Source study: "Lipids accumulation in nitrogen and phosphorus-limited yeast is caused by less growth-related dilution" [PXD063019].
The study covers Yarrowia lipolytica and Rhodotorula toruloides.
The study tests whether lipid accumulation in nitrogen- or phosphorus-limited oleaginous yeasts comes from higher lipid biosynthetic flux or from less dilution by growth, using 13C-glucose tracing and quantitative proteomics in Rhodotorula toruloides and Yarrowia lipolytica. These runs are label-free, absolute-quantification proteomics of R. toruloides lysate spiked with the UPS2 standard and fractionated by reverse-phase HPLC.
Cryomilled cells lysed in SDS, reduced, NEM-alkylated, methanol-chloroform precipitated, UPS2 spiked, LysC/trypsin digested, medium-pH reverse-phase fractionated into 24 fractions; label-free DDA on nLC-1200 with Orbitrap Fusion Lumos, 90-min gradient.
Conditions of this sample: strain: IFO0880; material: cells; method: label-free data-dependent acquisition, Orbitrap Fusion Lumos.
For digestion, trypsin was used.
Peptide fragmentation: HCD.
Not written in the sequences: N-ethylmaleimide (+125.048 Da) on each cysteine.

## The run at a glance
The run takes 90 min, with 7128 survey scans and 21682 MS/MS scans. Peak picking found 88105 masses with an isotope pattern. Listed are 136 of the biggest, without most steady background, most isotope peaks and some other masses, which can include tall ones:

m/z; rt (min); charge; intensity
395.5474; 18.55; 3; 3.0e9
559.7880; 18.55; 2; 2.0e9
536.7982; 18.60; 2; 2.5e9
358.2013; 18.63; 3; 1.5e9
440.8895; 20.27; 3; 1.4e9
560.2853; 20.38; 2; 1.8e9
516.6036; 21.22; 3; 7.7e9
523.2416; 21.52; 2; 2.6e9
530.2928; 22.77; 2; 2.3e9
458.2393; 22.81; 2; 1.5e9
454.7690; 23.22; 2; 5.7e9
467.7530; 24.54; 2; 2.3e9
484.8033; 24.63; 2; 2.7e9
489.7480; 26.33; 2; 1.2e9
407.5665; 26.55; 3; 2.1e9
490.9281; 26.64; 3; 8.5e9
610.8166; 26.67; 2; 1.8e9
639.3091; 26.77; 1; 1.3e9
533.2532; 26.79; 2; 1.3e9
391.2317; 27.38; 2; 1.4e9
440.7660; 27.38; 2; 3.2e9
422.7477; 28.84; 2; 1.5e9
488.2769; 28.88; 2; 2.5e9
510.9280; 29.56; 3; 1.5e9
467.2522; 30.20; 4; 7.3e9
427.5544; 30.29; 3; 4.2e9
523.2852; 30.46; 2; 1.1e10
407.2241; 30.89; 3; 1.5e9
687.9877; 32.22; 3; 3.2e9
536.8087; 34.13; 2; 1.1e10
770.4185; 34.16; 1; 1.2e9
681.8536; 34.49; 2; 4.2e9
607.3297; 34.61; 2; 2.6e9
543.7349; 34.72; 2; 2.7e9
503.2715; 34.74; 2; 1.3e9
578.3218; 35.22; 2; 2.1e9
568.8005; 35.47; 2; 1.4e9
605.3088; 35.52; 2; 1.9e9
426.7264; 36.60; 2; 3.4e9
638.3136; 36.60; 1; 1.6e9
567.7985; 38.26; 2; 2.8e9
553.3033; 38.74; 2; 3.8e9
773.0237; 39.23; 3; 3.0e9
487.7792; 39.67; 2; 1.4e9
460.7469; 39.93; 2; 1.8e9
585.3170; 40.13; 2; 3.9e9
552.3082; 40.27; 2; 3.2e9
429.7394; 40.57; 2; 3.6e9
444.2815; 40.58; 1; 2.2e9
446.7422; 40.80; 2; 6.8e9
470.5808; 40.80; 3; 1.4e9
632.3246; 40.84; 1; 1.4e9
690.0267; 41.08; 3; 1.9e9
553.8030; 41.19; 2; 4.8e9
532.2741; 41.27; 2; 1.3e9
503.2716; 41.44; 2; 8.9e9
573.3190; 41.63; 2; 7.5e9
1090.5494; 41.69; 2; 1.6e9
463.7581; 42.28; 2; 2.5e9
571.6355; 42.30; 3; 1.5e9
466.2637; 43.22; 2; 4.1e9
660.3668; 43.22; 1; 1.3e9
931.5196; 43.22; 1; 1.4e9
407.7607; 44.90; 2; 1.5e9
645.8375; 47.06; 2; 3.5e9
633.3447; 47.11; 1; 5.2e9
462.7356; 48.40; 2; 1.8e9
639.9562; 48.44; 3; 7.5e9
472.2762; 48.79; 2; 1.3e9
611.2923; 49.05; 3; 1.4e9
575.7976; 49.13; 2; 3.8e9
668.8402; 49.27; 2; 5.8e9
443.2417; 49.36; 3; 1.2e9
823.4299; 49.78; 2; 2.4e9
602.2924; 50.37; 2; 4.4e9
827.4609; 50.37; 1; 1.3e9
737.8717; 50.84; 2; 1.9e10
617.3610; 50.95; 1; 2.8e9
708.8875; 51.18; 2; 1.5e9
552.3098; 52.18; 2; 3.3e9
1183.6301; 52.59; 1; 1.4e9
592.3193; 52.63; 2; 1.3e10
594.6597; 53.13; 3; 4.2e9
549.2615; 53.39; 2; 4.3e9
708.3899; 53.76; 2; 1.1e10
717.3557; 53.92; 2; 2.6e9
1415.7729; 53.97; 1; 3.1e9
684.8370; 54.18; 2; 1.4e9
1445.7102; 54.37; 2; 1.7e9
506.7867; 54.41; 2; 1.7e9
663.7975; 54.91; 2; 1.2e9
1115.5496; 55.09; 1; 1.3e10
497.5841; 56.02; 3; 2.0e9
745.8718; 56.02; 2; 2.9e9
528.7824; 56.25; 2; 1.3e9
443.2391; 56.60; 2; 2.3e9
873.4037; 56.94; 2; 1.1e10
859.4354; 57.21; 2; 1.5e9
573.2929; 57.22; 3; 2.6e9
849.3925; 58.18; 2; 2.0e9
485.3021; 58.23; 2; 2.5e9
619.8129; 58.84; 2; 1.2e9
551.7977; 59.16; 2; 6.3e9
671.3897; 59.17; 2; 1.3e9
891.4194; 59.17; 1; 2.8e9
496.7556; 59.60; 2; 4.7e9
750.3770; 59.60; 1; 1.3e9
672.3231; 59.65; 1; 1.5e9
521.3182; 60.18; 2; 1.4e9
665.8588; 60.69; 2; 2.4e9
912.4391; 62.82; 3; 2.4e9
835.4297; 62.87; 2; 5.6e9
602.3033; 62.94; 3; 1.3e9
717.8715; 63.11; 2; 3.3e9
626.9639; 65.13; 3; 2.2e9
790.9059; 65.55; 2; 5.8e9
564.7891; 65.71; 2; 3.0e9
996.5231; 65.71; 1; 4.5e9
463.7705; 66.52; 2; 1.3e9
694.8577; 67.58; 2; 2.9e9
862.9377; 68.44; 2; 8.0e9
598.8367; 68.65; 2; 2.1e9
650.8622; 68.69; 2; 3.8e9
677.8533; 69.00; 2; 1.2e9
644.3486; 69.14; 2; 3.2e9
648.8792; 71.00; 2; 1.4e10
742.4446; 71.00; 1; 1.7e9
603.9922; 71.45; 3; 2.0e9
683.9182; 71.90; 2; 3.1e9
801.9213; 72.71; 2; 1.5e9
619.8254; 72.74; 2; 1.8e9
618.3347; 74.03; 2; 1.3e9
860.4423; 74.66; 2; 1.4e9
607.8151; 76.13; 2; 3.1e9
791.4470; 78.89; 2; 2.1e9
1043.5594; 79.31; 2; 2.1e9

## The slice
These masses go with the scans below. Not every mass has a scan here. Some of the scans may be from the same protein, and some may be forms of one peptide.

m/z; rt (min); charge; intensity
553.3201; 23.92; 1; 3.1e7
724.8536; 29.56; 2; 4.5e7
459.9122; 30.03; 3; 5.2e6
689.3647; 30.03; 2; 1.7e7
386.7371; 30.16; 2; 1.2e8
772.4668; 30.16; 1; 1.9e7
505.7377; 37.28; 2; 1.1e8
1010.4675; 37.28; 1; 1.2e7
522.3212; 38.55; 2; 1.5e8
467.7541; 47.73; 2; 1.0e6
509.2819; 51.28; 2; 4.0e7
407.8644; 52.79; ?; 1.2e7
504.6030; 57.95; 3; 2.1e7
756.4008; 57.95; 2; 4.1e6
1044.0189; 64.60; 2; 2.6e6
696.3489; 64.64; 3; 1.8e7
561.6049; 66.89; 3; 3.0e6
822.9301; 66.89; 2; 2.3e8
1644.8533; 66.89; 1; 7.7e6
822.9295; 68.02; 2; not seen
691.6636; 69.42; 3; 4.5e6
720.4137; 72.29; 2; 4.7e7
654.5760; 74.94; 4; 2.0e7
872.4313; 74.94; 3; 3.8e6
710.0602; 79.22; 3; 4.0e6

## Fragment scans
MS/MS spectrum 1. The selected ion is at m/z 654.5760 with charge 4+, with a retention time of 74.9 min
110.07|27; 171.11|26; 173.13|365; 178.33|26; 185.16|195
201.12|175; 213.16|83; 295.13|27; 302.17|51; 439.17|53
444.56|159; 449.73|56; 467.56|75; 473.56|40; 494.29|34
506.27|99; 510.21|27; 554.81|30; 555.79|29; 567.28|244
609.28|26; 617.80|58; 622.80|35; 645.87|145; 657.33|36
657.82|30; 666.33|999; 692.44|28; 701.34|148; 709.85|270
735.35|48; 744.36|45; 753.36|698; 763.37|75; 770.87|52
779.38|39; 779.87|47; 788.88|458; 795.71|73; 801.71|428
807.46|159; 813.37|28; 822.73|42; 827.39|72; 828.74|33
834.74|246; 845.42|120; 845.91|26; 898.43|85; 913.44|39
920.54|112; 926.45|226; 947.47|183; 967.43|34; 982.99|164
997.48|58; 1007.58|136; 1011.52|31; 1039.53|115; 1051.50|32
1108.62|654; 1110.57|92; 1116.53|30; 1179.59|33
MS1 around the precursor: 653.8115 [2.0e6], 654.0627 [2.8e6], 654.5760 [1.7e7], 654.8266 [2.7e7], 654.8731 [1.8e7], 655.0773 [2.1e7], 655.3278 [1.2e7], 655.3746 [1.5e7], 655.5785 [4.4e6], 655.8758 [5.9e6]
Assignments: 567.28 = y9++ | 617.80 = y10++ | 666.33 = y11++ | 444.56 = y11+++ | 709.85 = y12++ | 473.56 = y12+++ | 753.36 = y13++ | 788.88 = y14++ | 845.42 = y15++ | 947.47 = y17++ | 982.99 = y18++ | 701.34 = y19+++ | 763.37 = y20+++ | 801.71 = y21+++ | 834.74 = y22+++ | 213.16 = b2 | 779.38 = b7 | 926.45 = b8 | 1039.53 = b9 | 1110.57 = b10 | 555.79 = b10++ | 1116.53 = y9-NH3 | 657.33 = y11-H2O++ | 657.82 = y11-NH3++ | 744.36 = y13-H2O++ | 779.87 = y14-H2O++ | 1179.59 = b11-H2O | 185.16 = a2 | 439.17 = internal DWH | 510.21 = internal DWHA | 110.07 = imm. H
Candidates, best first:
* IVDWHAGFLASSPTPNMMSELRR (very strong, 99%)
From: BY PROTMAP: gi|472586165|gb|EMS23693.1| transcription factor (Snd1/p100) [Rhodosporidium toruloides NP11] gi|647397749|emb|CDR40985.1| RHTO0S05e10352g1_1 [Rhodosporidium toruloides] (FGENESH: predicted gene_12.290, A0A0K3CKV6)

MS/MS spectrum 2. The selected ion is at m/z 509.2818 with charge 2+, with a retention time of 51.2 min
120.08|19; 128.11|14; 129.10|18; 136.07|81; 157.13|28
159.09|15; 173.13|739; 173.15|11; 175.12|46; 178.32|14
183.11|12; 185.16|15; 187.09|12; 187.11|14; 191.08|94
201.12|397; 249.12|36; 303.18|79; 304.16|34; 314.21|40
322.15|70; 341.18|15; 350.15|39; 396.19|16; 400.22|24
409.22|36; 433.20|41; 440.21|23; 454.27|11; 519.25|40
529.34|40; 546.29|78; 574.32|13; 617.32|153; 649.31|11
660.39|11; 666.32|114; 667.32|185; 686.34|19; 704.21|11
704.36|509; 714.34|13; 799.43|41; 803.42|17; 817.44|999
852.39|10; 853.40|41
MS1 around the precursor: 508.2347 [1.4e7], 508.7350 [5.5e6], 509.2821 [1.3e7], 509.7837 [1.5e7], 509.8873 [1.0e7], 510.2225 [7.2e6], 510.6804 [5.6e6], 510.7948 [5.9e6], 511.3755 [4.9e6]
Assignments: 175.12 = y1 | 304.16 = y2 | 433.20 = y3 | 546.29 = y4 | 617.32 = y5 | 704.36 = y6 | 817.44 = y7 | 409.22 = y7++ | 201.12 = b2 | 314.21 = b3 | 686.34 = y6-H2O | 799.43 = y7-H2O | 400.22 = y7-H2O++ | 183.11 = b2-H2O | 454.27 = b5-H2O | 173.13 = a2
Candidates, best first:
* TVLSALEER (very strong, 99%)
From: DUF1479-domain-containing protein (AAT19DRAFT_11023, A0A2S9ZYM9)

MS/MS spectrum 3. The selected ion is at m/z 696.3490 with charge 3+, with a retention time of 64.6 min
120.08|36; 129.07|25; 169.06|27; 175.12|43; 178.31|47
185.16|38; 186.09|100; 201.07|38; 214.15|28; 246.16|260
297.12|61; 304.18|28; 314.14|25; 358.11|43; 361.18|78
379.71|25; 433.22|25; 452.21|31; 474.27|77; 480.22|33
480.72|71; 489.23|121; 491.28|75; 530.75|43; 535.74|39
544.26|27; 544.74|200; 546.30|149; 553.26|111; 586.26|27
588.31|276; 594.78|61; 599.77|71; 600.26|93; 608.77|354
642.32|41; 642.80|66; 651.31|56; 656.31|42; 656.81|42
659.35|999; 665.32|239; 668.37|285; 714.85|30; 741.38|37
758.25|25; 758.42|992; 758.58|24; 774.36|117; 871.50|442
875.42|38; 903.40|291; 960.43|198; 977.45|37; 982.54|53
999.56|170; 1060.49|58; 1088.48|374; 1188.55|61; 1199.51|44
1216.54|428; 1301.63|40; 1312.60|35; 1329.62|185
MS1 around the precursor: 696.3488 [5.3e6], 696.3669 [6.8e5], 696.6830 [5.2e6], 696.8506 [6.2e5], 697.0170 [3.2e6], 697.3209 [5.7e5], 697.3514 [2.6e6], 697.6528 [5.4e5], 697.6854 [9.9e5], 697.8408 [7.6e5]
Assignments: 175.12 = y1 | 246.16 = y2 | 361.18 = y3 | 474.27 = y4 | 588.31 = y5 | 659.35 = y6 | 758.42 = y7 | 379.71 = y7++ | 871.50 = y8 | 999.56 = y9 | 304.18 = b2 | 433.22 = b3 | 546.30 = b4 | 774.36 = b5 | 903.40 = b6 | 452.21 = b6++ | 960.43 = b7 | 480.72 = b7++ | 1088.48 = b8 | 544.74 = b8++ | 1216.54 = b9 | 608.77 = b9++ | 1329.62 = b10 | 665.32 = b10++ | 714.85 = b11++ | 642.32 = y6-NH3 | 741.38 = y7-NH3 | 982.54 = y9-NH3 | 491.28 = y9-H2O++ | 535.74 = b8-H2O++ | 1199.51 = b9-NH3 | 599.77 = b9-H2O++ | 600.26 = b9-NH3++ | 1312.60 = b10-NH3 | 656.31 = b10-H2O++ | 656.81 = b10-NH3++ | 1060.49 = a8 | 1188.55 = a9 | 1301.63 = a10 | 186.09 = internal GQ | 314.14 = internal GQQ | 358.11 = internal CE | 120.08 = imm. F
Candidates, best first:
* FREICEGQQLVANIDAR (very strong, 99%)
From: BY PROTMAP: gi|472586165|gb|EMS23693.1| transcription factor (Snd1/p100) [Rhodosporidium toruloides NP11] gi|647397749|emb|CDR40985.1| RHTO0S05e10352g1_1 [Rhodosporidium toruloides] (FGENESH: predicted gene_12.290, A0A0K3CKV6)

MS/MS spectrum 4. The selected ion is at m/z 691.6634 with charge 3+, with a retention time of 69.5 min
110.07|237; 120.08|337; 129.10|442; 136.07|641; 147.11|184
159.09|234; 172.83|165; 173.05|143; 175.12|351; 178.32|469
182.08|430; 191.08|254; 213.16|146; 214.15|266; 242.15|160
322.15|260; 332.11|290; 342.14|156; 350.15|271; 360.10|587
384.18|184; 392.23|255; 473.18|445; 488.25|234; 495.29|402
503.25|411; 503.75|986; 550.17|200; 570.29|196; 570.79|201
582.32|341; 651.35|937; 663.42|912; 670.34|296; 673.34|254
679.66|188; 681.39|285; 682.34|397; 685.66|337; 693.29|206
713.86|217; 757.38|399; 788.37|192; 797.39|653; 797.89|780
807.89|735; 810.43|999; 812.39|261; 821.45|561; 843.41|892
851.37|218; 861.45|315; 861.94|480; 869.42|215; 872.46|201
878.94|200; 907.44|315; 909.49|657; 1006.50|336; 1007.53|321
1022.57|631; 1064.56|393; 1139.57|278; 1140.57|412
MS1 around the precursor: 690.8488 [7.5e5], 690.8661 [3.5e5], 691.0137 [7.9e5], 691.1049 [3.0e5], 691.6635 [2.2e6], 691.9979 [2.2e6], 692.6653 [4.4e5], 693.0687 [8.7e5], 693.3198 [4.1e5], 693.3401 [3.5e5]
Assignments: 175.12 = y1 | 651.35 = y5 | 821.45 = y7 | 1007.53 = y8 | 1064.56 = y9 | 670.34 = y12++ | 713.86 = y13++ | 757.38 = y14++ | 807.89 = y15++ | 843.41 = y16++ | 878.94 = y17++ | 907.44 = y18++ | 173.05 = b2 | 685.66 = parent-H2O+++ | 110.07 = imm. H | 120.08 = imm. F | 159.09 = imm. W
Candidates, best first:
* N[Deamidated]GSGAATSSGAFGWGLPEHLR (strong, 90%)
From: PHD-type domain-containing protein (AAT19DRAFT_13157, A0A2T0ADP8)

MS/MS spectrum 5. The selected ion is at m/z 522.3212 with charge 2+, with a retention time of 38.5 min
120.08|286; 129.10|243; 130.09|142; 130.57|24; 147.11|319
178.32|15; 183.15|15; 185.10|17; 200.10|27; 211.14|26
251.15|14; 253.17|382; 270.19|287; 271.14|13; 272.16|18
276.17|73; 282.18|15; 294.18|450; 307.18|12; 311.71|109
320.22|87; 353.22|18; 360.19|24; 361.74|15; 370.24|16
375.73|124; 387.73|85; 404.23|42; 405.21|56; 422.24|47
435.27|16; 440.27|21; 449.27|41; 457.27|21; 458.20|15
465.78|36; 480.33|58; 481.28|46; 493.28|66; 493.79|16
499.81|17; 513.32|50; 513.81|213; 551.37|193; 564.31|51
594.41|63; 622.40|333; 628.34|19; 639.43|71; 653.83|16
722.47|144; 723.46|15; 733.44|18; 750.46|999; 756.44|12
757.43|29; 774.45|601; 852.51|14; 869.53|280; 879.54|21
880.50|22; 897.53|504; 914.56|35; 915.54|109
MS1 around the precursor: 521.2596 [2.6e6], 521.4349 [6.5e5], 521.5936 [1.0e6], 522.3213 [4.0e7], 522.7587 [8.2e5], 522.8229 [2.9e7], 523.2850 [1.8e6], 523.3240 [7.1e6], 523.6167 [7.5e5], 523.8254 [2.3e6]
Assignments: 147.11 = y1 | 294.18 = y2 | 422.24 = y3 | 493.28 = y4 | 564.31 = y5 | 774.45 = y7 | 387.73 = y7++ | 465.78 = y8++ | 270.19 = b2 | 480.33 = b4 | 551.37 = b5 | 622.40 = b6 | 311.71 = b6++ | 750.46 = b7 | 375.73 = b7++ | 897.53 = b8 | 449.27 = b8++ | 129.10 = y1-H2O | 130.09 = y1-NH3 | 276.17 = y2-H2O | 404.23 = y3-H2O | 405.21 = y3-NH3 | 757.43 = y7-NH3 | 457.27 = y8-NH3++ | 253.17 = b2-NH3 | 733.44 = b7-NH3 | 880.50 = b8-NH3 | 594.41 = a6 | 722.47 = a7 | 869.53 = a8 | 513.32 = parent-H2O++ | 513.81 = parent-NH3++ | 183.15 = internal PL-CO | 200.10 = internal AQ | 211.14 = internal PL | 271.14 = internal AAQ | 282.18 = internal PLA | 353.22 = internal PLAA | 481.28 = internal PLAAQ | 628.34 = internal PLAAQF | 120.08 = imm. F
Candidates, best first:
* LRPLAAQFK (very strong, 99%)
From: BY PROTMAP: gi|472586165|gb|EMS23693.1| transcription factor (Snd1/p100) [Rhodosporidium toruloides NP11] gi|647397749|emb|CDR40985.1| RHTO0S05e10352g1_1 [Rhodosporidium toruloides] (FGENESH: predicted gene_12.290, A0A0K3CKV6)

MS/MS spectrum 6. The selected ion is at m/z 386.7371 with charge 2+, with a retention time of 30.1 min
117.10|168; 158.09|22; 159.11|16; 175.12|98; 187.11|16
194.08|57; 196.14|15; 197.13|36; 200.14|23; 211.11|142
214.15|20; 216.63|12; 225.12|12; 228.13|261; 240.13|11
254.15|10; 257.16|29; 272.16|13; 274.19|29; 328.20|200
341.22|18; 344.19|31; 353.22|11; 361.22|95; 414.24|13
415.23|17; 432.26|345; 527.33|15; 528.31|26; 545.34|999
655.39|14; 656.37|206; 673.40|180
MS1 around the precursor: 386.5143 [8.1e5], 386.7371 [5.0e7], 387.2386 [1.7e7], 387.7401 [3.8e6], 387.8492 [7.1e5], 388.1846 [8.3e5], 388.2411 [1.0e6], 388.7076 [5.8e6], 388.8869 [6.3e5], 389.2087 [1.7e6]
Assignments: 175.12 = y1 | 274.19 = y2 | 361.22 = y3 | 432.26 = y4 | 216.63 = y4++ | 545.34 = y5 | 673.40 = y6 | 228.13 = b2 | 341.22 = b3 | 158.09 = y1-NH3 | 257.16 = y2-NH3 | 344.19 = y3-NH3 | 414.24 = y4-H2O | 415.23 = y4-NH3 | 527.33 = y5-H2O | 528.31 = y5-NH3 | 655.39 = y6-H2O | 656.37 = y6-NH3 | 328.20 = y6-H2O++ | 211.11 = b2-NH3 | 200.14 = a2 | 159.11 = internal SV-CO | 187.11 = internal SV | 254.15 = internal LAS-H2O | 272.16 = internal LAS
Candidates, best first:
* VQLASVR (very strong, 99%)
From: BY PROTMAP: gi|472586165|gb|EMS23693.1| transcription factor (Snd1/p100) [Rhodosporidium toruloides NP11] gi|647397749|emb|CDR40985.1| RHTO0S05e10352g1_1 [Rhodosporidium toruloides] (FGENESH: predicted gene_12.290, A0A0K3CKV6)

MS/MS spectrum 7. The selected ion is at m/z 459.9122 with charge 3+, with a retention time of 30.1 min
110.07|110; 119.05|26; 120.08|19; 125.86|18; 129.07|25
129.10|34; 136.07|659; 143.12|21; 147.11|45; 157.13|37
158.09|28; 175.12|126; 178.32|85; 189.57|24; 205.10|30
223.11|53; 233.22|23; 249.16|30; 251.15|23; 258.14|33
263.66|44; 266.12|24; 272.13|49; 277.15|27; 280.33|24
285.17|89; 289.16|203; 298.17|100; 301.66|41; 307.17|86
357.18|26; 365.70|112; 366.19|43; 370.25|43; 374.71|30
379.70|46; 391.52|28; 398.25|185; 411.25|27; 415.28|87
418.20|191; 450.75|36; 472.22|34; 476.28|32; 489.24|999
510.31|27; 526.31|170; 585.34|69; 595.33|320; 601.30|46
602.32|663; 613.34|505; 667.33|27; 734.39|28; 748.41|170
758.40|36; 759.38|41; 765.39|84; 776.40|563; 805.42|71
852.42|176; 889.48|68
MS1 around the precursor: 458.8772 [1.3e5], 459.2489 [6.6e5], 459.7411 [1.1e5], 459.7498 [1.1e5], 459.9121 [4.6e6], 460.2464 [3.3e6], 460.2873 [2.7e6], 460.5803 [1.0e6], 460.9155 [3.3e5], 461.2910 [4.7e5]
Assignments: 175.12 = y1 | 289.16 = y2 | 418.20 = y3 | 489.24 = y4 | 602.32 = y5 | 301.66 = y5++ | 765.39 = y6 | 852.42 = y7 | 285.17 = b2 | 398.25 = b3 | 526.31 = b4 | 263.66 = b4++ | 613.34 = b5 | 307.17 = b5++ | 776.40 = b6 | 889.48 = b7 | 158.09 = y1-NH3 | 272.13 = y2-NH3 | 472.22 = y4-NH3 | 595.33 = b5-H2O | 298.17 = b5-H2O++ | 379.70 = b6-H2O++ | 370.25 = a3 | 585.34 = a5 | 748.41 = a6 | 249.16 = internal YI-CO | 277.15 = internal YI | 136.07 = imm. Y
Candidates, best first:
* RQIQSYIAENR (very strong, 99%)
From: DUF1479-domain-containing protein (AAT19DRAFT_11023, A0A2S9ZYM9)

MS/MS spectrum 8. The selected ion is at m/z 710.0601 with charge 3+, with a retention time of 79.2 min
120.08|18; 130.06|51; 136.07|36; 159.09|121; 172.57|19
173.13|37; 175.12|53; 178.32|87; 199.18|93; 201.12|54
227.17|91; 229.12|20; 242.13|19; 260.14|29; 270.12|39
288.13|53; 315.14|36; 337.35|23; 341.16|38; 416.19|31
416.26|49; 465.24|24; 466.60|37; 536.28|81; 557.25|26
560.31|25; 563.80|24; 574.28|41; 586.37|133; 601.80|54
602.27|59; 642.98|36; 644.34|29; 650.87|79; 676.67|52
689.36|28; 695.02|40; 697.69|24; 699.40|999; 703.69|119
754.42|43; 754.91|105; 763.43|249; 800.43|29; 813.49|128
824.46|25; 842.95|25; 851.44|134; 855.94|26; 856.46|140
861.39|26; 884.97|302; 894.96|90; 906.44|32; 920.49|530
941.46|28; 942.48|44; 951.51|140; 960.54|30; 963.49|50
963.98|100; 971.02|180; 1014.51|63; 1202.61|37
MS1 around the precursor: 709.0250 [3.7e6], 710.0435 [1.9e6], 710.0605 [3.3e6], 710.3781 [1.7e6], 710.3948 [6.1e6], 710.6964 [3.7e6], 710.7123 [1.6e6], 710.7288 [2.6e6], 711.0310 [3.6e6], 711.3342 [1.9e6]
Assignments: 175.12 = y1 | 416.26 = y4 | 586.37 = y6 | 813.49 = y8 | 851.44 = y15++ | 894.96 = y16++ | 951.51 = y17++ | 227.17 = b2 | 1202.61 = b10 | 601.80 = b10++ | 800.43 = b14++ | 942.48 = y17-H2O++ | 199.18 = a2
Candidates, best first:
* LLLSPEHHQM[Oxidation]INLGIAGIR (very strong, 98%)
From: BY PROTMAP: gi|472586165|gb|EMS23693.1| transcription factor (Snd1/p100) [Rhodosporidium toruloides NP11] gi|647397749|emb|CDR40985.1| RHTO0S05e10352g1_1 [Rhodosporidium toruloides] (FGENESH: predicted gene_12.290, A0A0K3CKV6)

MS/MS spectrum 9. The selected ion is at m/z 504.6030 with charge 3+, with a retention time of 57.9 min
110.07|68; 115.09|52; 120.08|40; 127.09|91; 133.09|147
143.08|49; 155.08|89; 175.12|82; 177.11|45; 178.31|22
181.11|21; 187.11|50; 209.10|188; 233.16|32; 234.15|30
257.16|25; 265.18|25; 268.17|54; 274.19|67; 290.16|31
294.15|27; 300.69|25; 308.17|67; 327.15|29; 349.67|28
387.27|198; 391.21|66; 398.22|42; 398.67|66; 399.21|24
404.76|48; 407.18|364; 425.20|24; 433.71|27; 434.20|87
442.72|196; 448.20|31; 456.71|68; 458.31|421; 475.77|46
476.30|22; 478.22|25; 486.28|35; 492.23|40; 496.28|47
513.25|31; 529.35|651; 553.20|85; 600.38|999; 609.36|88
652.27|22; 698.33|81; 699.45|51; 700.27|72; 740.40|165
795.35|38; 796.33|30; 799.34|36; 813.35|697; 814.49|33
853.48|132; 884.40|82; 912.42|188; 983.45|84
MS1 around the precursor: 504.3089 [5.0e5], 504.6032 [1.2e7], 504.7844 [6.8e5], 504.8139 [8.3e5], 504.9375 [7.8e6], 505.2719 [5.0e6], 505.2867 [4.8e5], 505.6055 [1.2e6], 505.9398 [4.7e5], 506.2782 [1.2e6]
Assignments: 175.12 = y1 | 274.19 = y2 | 387.27 = y3 | 458.31 = y4 | 529.35 = y5 | 265.18 = y5++ | 600.38 = y6 | 300.69 = y6++ | 699.45 = y7 | 398.22 = b3 | 513.25 = b4 | 698.33 = b6 | 349.67 = b6++ | 813.35 = b7 | 407.18 = b7++ | 912.42 = b8 | 456.71 = b8++ | 983.45 = b9 | 492.23 = b9++ | 257.16 = y2-NH3 | 795.35 = b7-H2O | 796.33 = b7-NH3 | 398.67 = b7-NH3++ | 448.20 = b8-NH3++ | 233.16 = a2 | 115.09 = internal AA-CO | 143.08 = internal AA | 110.07 = imm. H | 120.08 = imm. F
Candidates, best first:
* LFHN[Deamidated]GQDVAAALVR (strong, 95%)
From: BY PROTMAP: gi|472586165|gb|EMS23693.1| transcription factor (Snd1/p100) [Rhodosporidium toruloides NP11] gi|647397749|emb|CDR40985.1| RHTO0S05e10352g1_1 [Rhodosporidium toruloides] (FGENESH: predicted gene_12.290, A0A0K3CKV6)

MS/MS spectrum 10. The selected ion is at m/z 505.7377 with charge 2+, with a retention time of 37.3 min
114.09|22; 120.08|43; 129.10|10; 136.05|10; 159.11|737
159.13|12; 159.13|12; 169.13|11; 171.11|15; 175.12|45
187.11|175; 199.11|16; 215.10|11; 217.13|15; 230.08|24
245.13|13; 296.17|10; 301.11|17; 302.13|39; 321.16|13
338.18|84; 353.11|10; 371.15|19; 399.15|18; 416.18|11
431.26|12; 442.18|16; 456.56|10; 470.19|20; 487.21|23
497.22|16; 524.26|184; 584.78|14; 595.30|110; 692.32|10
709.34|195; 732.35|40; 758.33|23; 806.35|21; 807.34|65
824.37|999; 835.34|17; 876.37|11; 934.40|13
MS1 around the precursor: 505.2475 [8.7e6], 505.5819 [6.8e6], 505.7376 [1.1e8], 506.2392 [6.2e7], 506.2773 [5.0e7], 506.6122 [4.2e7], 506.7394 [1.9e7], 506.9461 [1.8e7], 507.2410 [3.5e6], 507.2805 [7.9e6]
Assignments: 175.12 = y1 | 338.18 = y2 | 524.26 = y3 | 595.30 = y4 | 709.34 = y5 | 824.37 = y6 | 187.11 = b2 | 302.13 = b3 | 416.18 = b4 | 487.21 = b5 | 321.16 = y2-NH3 | 692.32 = y5-NH3 | 806.35 = y6-H2O | 807.34 = y6-NH3 | 399.15 = b4-NH3 | 470.19 = b5-NH3 | 159.11 = a2 | 497.22 = parent-NH3++ | 215.10 = internal VD | 230.08 = internal DN | 301.11 = internal DNA
Candidates, best first:
* SVDNAWYR (very strong, 99%)
From: BY PROTMAP: gi|472586165|gb|EMS23693.1| transcription factor (Snd1/p100) [Rhodosporidium toruloides NP11] gi|647397749|emb|CDR40985.1| RHTO0S05e10352g1_1 [Rhodosporidium toruloides] (FGENESH: predicted gene_12.290, A0A0K3CKV6)

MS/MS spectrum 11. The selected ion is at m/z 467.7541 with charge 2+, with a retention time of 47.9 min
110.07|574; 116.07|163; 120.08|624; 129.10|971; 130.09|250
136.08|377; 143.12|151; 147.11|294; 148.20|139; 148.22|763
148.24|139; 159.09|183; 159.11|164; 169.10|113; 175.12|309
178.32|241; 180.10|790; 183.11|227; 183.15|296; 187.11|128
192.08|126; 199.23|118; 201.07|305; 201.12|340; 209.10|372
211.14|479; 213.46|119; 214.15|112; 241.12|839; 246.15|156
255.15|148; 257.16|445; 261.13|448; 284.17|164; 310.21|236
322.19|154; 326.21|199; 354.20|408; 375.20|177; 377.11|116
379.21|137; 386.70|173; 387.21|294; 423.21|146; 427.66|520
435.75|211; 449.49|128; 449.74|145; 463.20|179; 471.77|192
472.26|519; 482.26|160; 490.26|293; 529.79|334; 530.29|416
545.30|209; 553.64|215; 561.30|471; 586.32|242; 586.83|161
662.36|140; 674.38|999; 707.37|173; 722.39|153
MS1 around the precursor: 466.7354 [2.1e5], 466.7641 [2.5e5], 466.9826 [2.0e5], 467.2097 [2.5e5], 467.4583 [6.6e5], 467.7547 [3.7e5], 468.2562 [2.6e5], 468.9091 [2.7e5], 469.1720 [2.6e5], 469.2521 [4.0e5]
Assignments: none made
Candidates, best first: no peptide assigned

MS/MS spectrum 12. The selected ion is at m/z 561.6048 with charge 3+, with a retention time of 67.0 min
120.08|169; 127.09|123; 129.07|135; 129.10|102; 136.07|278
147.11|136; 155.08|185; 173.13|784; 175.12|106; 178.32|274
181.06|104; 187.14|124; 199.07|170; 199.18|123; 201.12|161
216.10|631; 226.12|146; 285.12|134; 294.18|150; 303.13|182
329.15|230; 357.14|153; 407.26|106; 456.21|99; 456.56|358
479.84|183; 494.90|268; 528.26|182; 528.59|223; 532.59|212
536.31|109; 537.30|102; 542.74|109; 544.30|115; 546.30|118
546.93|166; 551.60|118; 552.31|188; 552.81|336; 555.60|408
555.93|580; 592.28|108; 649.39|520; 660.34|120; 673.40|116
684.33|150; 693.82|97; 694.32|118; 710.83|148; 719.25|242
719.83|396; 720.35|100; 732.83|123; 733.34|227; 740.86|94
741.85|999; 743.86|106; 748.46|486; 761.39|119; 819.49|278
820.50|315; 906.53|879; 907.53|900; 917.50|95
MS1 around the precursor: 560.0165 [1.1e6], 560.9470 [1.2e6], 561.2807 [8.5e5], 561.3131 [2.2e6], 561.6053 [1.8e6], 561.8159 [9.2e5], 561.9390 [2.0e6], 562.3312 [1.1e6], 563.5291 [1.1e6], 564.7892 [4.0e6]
Assignments: 175.12 = y1 | 546.30 = y5 | 660.34 = y6 | 761.39 = y7 | 542.74 = y10++ | 592.28 = y11++ | 684.33 = y13++ | 456.56 = y13+++ | 741.85 = y14++ | 494.90 = y14+++ | 532.59 = y15+++ | 201.12 = b2 | 732.83 = y14-H2O++ | 733.34 = y14-NH3++ | 173.13 = a2 | 555.60 = parent-H2O+++ | 555.93 = parent-NH3+++
Candidates, best first:
* SLDAIVEGVTNGSQVR, carrying a calcium ion in place of two protons (+37.947 Da) at an undetermined site (strong, 90%)
From: BY PROTMAP: gi|472586165|gb|EMS23693.1| transcription factor (Snd1/p100) [Rhodosporidium toruloides NP11] gi|647397749|emb|CDR40985.1| RHTO0S05e10352g1_1 [Rhodosporidium toruloides] (FGENESH: predicted gene_12.290, A0A0K3CKV6)

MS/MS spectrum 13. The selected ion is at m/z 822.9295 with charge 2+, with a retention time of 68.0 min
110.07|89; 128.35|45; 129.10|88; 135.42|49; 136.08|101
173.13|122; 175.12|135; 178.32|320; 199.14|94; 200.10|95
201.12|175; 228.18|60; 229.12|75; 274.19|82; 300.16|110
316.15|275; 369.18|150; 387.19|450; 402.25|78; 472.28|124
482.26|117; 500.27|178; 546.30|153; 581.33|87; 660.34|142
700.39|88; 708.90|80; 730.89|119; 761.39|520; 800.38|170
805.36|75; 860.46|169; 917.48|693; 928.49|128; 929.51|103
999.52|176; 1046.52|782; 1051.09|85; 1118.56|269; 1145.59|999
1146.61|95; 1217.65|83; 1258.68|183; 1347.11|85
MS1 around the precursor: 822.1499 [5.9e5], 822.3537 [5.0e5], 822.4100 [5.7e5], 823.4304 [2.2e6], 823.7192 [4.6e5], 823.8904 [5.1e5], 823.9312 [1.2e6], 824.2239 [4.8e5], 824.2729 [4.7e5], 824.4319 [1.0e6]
Compared with scan 12, the neutral mass is about 37.95 Da lighter. Shared peaks include that scan's b2, y1, y5, y6 and y7.
Assignments: 175.12 = y1 | 274.19 = y2 | 402.25 = y3 | 546.30 = y5 | 660.34 = y6 | 761.39 = y7 | 860.46 = y8 | 917.48 = y9 | 1046.52 = y10 | 1145.59 = y11 | 1258.68 = y12 | 201.12 = b2 | 316.15 = b3 | 387.19 = b4 | 500.27 = b5 | 369.18 = b4-H2O | 482.26 = b5-H2O | 581.33 = b6-H2O | 173.13 = a2 | 472.28 = a5 | 229.12 = internal LD | 300.16 = internal LDA
Candidates, best first:
* SLDAIVEGVTNGSQVR (very strong, 99%)
From: BY PROTMAP: gi|472586165|gb|EMS23693.1| transcription factor (Snd1/p100) [Rhodosporidium toruloides NP11] gi|647397749|emb|CDR40985.1| RHTO0S05e10352g1_1 [Rhodosporidium toruloides] (FGENESH: predicted gene_12.290, A0A0K3CKV6)

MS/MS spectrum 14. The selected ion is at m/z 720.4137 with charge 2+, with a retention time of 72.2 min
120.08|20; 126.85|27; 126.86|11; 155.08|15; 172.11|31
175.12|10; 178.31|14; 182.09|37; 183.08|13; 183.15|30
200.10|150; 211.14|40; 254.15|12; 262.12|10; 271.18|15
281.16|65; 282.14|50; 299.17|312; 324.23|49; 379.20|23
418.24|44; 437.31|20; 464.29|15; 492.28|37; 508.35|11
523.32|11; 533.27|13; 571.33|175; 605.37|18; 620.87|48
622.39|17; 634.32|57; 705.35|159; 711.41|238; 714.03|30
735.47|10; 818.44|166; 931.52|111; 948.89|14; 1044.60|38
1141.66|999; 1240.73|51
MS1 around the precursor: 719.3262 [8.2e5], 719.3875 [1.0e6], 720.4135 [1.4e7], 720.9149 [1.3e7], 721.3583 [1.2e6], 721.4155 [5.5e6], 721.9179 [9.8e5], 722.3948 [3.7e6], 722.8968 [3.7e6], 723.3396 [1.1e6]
Assignments: 175.12 = y1 | 418.24 = y4 | 533.27 = y5 | 634.32 = y6 | 705.35 = y7 | 818.44 = y8 | 931.52 = y9 | 1044.60 = y10 | 1141.66 = y11 | 571.33 = y11++ | 1240.73 = y12 | 620.87 = y12++ | 200.10 = b2 | 299.17 = b3 | 622.39 = b6 | 735.47 = b7 | 182.09 = b2-H2O | 183.08 = b2-NH3 | 281.16 = b3-H2O | 282.14 = b3-NH3 | 379.20 = b4-NH3 | 492.28 = b5-NH3 | 605.37 = b6-NH3 | 172.11 = a2 | 271.18 = a3 | 711.41 = parent-H2O++ | 183.15 = internal PL-CO | 211.14 = internal PL | 324.23 = internal PLL | 437.31 = internal PLLI | 508.35 = internal PLLIA
Candidates, best first:
* QAVPLLIATDVGSR (very strong, 99%)
From: BY PROTMAP: gi|342321531|gb|EGU13464.1| ATP-dependent RNA helicase DBP8 [Rhodotorula glutinis ATCC 204091] (FGENESH: predicted gene_8.305, A0A0K3CFT9)

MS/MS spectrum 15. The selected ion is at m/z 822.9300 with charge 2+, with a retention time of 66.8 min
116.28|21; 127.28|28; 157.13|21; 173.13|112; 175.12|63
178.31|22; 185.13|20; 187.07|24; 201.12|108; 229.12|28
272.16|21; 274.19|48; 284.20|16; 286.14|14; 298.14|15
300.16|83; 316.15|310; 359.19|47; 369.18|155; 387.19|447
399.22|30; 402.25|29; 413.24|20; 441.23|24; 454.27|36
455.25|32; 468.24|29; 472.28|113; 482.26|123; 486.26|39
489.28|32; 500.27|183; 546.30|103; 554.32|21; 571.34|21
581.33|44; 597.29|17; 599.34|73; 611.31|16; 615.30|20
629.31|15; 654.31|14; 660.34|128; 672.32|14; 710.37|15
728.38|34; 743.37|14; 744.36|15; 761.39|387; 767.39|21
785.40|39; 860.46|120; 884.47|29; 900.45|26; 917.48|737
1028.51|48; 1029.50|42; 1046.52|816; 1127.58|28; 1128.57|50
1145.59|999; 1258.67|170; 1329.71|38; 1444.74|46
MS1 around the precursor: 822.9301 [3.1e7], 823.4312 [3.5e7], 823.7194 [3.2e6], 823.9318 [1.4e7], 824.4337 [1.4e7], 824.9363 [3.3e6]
Same precursor as scan 13. Recurring here: that scan's y5, y6, y7, y8, y9, y10, y11 and y12.
Assignments: 175.12 = y1 | 274.19 = y2 | 402.25 = y3 | 489.28 = y4 | 546.30 = y5 | 660.34 = y6 | 761.39 = y7 | 860.46 = y8 | 917.48 = y9 | 1046.52 = y10 | 1145.59 = y11 | 1258.67 = y12 | 1329.71 = y13 | 1444.74 = y14 | 201.12 = b2 | 316.15 = b3 | 387.19 = b4 | 500.27 = b5 | 599.34 = b6 | 728.38 = b7 | 785.40 = b8 | 884.47 = b9 | 743.37 = y7-H2O | 744.36 = y7-NH3 | 900.45 = y9-NH3 | 1028.51 = y10-H2O | 1029.50 = y10-NH3 | 1127.58 = y11-H2O | 1128.57 = y11-NH3 | 298.14 = b3-H2O | 369.18 = b4-H2O | 482.26 = b5-H2O | 581.33 = b6-H2O | 710.37 = b7-H2O | 767.39 = b8-H2O | 173.13 = a2 | 359.19 = a4 | 472.28 = a5 | 571.34 = a6 | 157.13 = internal AI-CO | 185.13 = internal AI | 187.07 = internal DA | 229.12 = internal LD | 284.20 = internal AIV | 286.14 = internal VEG | 300.16 = internal LDA | 399.22 = internal DAIV | 413.24 = internal LDAI
Candidates, best first:
* SLDAIVEGVTNGSQVR (very strong, 99%)
From: BY PROTMAP: gi|472586165|gb|EMS23693.1| transcription factor (Snd1/p100) [Rhodosporidium toruloides NP11] gi|647397749|emb|CDR40985.1| RHTO0S05e10352g1_1 [Rhodosporidium toruloides] (FGENESH: predicted gene_12.290, A0A0K3CKV6)

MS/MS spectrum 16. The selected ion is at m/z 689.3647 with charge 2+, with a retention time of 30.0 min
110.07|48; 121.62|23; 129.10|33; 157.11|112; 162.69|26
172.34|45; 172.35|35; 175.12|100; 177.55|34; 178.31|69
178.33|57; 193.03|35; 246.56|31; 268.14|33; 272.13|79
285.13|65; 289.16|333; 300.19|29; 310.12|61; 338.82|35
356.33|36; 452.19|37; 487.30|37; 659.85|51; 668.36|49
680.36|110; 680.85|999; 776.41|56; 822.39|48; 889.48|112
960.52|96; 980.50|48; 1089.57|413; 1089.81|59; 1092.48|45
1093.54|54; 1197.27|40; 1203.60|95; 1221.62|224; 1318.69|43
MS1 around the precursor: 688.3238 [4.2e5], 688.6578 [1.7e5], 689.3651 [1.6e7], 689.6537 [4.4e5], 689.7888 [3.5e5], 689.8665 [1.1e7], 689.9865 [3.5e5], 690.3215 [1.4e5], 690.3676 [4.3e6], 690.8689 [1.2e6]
Same neutral mass as scan 7, in a different charge state and at about the same time. Recurring here: scan 7's b6, b7, y1 and y2.
Assignments: 175.12 = y1 | 289.16 = y2 | 1221.62 = y10 | 776.41 = b6 | 889.48 = b7 | 960.52 = b8 | 1089.57 = b9 | 1203.60 = b10 | 157.11 = y1-H2O | 272.13 = y2-NH3 | 268.14 = b2-NH3 | 680.36 = parent-H2O++ | 680.85 = parent-NH3++
Candidates, best first:
* RQIQSYIAENR (very strong, 99%)
From: DUF1479-domain-containing protein (AAT19DRAFT_11023, A0A2S9ZYM9)

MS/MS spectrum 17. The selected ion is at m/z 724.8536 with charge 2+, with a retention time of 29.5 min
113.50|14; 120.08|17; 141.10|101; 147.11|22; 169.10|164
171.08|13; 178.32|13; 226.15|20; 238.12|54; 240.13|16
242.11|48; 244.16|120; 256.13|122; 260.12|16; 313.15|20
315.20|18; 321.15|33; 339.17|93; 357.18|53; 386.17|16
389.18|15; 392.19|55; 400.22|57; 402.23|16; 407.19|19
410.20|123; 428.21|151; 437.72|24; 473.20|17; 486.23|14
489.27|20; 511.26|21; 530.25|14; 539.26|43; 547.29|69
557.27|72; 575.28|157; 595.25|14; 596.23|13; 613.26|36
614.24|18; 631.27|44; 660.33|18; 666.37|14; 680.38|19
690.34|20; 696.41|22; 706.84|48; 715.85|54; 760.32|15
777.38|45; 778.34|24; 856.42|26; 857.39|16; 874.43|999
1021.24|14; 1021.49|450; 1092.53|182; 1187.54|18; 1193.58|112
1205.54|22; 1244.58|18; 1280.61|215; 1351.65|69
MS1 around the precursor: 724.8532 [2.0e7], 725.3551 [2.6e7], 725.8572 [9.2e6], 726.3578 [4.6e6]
Assignments: 147.11 = y1 | 244.16 = y2 | 315.20 = y3 | 402.23 = y4 | 489.27 = y5 | 690.34 = y7 | 777.38 = y8 | 874.43 = y9 | 437.72 = y9++ | 1021.49 = y10 | 1092.53 = y11 | 1193.58 = y12 | 1280.61 = y13 | 1351.65 = y14 | 169.10 = b2 | 256.13 = b3 | 357.18 = b4 | 428.21 = b5 | 575.28 = b6 | 1205.54 = b13 | 226.15 = y2-H2O | 856.42 = y9-H2O | 857.39 = y9-NH3 | 238.12 = b3-H2O | 339.17 = b4-H2O | 410.20 = b5-H2O | 557.27 = b6-H2O | 1187.54 = b13-H2O | 141.10 = a2 | 400.22 = a5 | 547.29 = a6 | 715.85 = parent-H2O++ | 242.11 = internal AST-H2O | 260.12 = internal AST | 386.17 = internal PSSN | 407.19 = internal STAF | 473.20 = internal PSSNS | 120.08 = imm. F
Candidates, best first:
* PASTAFPSSNSSAPK (very strong, 99%)
From: PHD-type domain-containing protein (AAT19DRAFT_13157, A0A2T0ADP8)

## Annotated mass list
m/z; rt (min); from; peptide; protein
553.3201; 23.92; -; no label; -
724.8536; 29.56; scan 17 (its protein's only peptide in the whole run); PASTAFPSSNSSAPK; PHD-type domain-containing protein (A0A2T0ADP8) (rests on one peptide)
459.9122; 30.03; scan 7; RQIQSYIAENR; DUF1479-domain-containing protein (A0A2S9ZYM9)
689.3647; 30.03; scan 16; RQIQSYIAENR; DUF1479-domain-containing protein (A0A2S9ZYM9)
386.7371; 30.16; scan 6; VQLASVR; BY PROTMAP: gi|472586165|gb|EMS23693.1| transcription factor (Snd1/p100) [Rhodosporidium toruloides NP11] gi|647397749|emb|CDR40985.1| RHTO0S05e10352g1_1 [Rhodosporidium toruloides] (A0A0K3CKV6)
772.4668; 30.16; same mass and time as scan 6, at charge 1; VQLASVR; BY PROTMAP: gi|472586165|gb|EMS23693.1| transcription factor (Snd1/p100) [Rhodosporidium toruloides NP11] gi|647397749|emb|CDR40985.1| RHTO0S05e10352g1_1 [Rhodosporidium toruloides] (A0A0K3CKV6)
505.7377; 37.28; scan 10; SVDNAWYR; BY PROTMAP: gi|472586165|gb|EMS23693.1| transcription factor (Snd1/p100) [Rhodosporidium toruloides NP11] gi|647397749|emb|CDR40985.1| RHTO0S05e10352g1_1 [Rhodosporidium toruloides] (A0A0K3CKV6)
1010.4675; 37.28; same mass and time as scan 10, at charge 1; SVDNAWYR; BY PROTMAP: gi|472586165|gb|EMS23693.1| transcription factor (Snd1/p100) [Rhodosporidium toruloides NP11] gi|647397749|emb|CDR40985.1| RHTO0S05e10352g1_1 [Rhodosporidium toruloides] (A0A0K3CKV6)
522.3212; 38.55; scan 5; LRPLAAQFK; BY PROTMAP: gi|472586165|gb|EMS23693.1| transcription factor (Snd1/p100) [Rhodosporidium toruloides NP11] gi|647397749|emb|CDR40985.1| RHTO0S05e10352g1_1 [Rhodosporidium toruloides] (A0A0K3CKV6)
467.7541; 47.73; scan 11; no label; -
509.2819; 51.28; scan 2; TVLSALEER; DUF1479-domain-containing protein (A0A2S9ZYM9)
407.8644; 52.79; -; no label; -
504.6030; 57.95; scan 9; LFHN[Deamidated]GQDVAAALVR; BY PROTMAP: gi|472586165|gb|EMS23693.1| transcription factor (Snd1/p100) [Rhodosporidium toruloides NP11] gi|647397749|emb|CDR40985.1| RHTO0S05e10352g1_1 [Rhodosporidium toruloides] (A0A0K3CKV6)
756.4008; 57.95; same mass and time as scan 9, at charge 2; LFHN[Deamidated]GQDVAAALVR; BY PROTMAP: gi|472586165|gb|EMS23693.1| transcription factor (Snd1/p100) [Rhodosporidium toruloides NP11] gi|647397749|emb|CDR40985.1| RHTO0S05e10352g1_1 [Rhodosporidium toruloides] (A0A0K3CKV6)
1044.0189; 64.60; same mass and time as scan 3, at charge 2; FREICEGQQLVANIDAR; BY PROTMAP: gi|472586165|gb|EMS23693.1| transcription factor (Snd1/p100) [Rhodosporidium toruloides NP11] gi|647397749|emb|CDR40985.1| RHTO0S05e10352g1_1 [Rhodosporidium toruloides] (A0A0K3CKV6)
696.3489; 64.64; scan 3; FREICEGQQLVANIDAR; BY PROTMAP: gi|472586165|gb|EMS23693.1| transcription factor (Snd1/p100) [Rhodosporidium toruloides NP11] gi|647397749|emb|CDR40985.1| RHTO0S05e10352g1_1 [Rhodosporidium toruloides] (A0A0K3CKV6)
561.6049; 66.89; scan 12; SLDAIVEGVTNGSQVR, carrying a calcium ion in place of two protons (+37.947 Da) at an undetermined site; BY PROTMAP: gi|472586165|gb|EMS23693.1| transcription factor (Snd1/p100) [Rhodosporidium toruloides NP11] gi|647397749|emb|CDR40985.1| RHTO0S05e10352g1_1 [Rhodosporidium toruloides] (A0A0K3CKV6)
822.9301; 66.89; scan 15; SLDAIVEGVTNGSQVR; BY PROTMAP: gi|472586165|gb|EMS23693.1| transcription factor (Snd1/p100) [Rhodosporidium toruloides NP11] gi|647397749|emb|CDR40985.1| RHTO0S05e10352g1_1 [Rhodosporidium toruloides] (A0A0K3CKV6)
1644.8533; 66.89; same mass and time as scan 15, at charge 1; SLDAIVEGVTNGSQVR; BY PROTMAP: gi|472586165|gb|EMS23693.1| transcription factor (Snd1/p100) [Rhodosporidium toruloides NP11] gi|647397749|emb|CDR40985.1| RHTO0S05e10352g1_1 [Rhodosporidium toruloides] (A0A0K3CKV6)
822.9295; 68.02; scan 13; SLDAIVEGVTNGSQVR; BY PROTMAP: gi|472586165|gb|EMS23693.1| transcription factor (Snd1/p100) [Rhodosporidium toruloides NP11] gi|647397749|emb|CDR40985.1| RHTO0S05e10352g1_1 [Rhodosporidium toruloides] (A0A0K3CKV6)
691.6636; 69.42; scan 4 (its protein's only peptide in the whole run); N[Deamidated]GSGAATSSGAFGWGLPEHLR; PHD-type domain-containing protein (A0A2T0ADP8) (rests on one peptide)
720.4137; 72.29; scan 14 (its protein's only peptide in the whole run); QAVPLLIATDVGSR; BY PROTMAP: gi|342321531|gb|EGU13464.1| ATP-dependent RNA helicase DBP8 [Rhodotorula glutinis ATCC 204091] (A0A0K3CFT9) (rests on one peptide)
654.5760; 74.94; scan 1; IVDWHAGFLASSPTPNMMSELRR; BY PROTMAP: gi|472586165|gb|EMS23693.1| transcription factor (Snd1/p100) [Rhodosporidium toruloides NP11] gi|647397749|emb|CDR40985.1| RHTO0S05e10352g1_1 [Rhodosporidium toruloides] (A0A0K3CKV6)
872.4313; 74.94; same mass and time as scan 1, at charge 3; IVDWHAGFLASSPTPNMMSELRR; BY PROTMAP: gi|472586165|gb|EMS23693.1| transcription factor (Snd1/p100) [Rhodosporidium toruloides NP11] gi|647397749|emb|CDR40985.1| RHTO0S05e10352g1_1 [Rhodosporidium toruloides] (A0A0K3CKV6)
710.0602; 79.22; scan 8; LLLSPEHHQM[Oxidation]INLGIAGIR; BY PROTMAP: gi|472586165|gb|EMS23693.1| transcription factor (Snd1/p100) [Rhodosporidium toruloides NP11] gi|647397749|emb|CDR40985.1| RHTO0S05e10352g1_1 [Rhodosporidium toruloides] (A0A0K3CKV6)

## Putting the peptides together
- Scans 1, 3, 5, 6, 8, 9, 10, 12, 13 and 15: 8 peptides of BY PROTMAP: gi|472586165|gb|EMS23693.1| transcription factor (Snd1/p100) [Rhodosporidium toruloides NP11] gi|647397749|emb|CDR40985.1| RHTO0S05e10352g1_1 [Rhodosporidium toruloides] (FGENESH: predicted gene_12.290, A0A0K3CKV6). These scans cover residues 196-211, 214-232, 325-347, 405-411, 628-641, 765-772, 803-811 and 842-858 of its 935 residues.
- Scans 2, 7 and 16: 2 peptides of DUF1479-domain-containing protein (AAT19DRAFT_11023, A0A2S9ZYM9). These scans cover residues 83-91 and 145-155 of its 503 residues.
- Scans 4 and 17: 2 peptides of PHD-type domain-containing protein (AAT19DRAFT_13157, A0A2T0ADP8). These scans cover residues 213-227 and 496-516 of its 702 residues.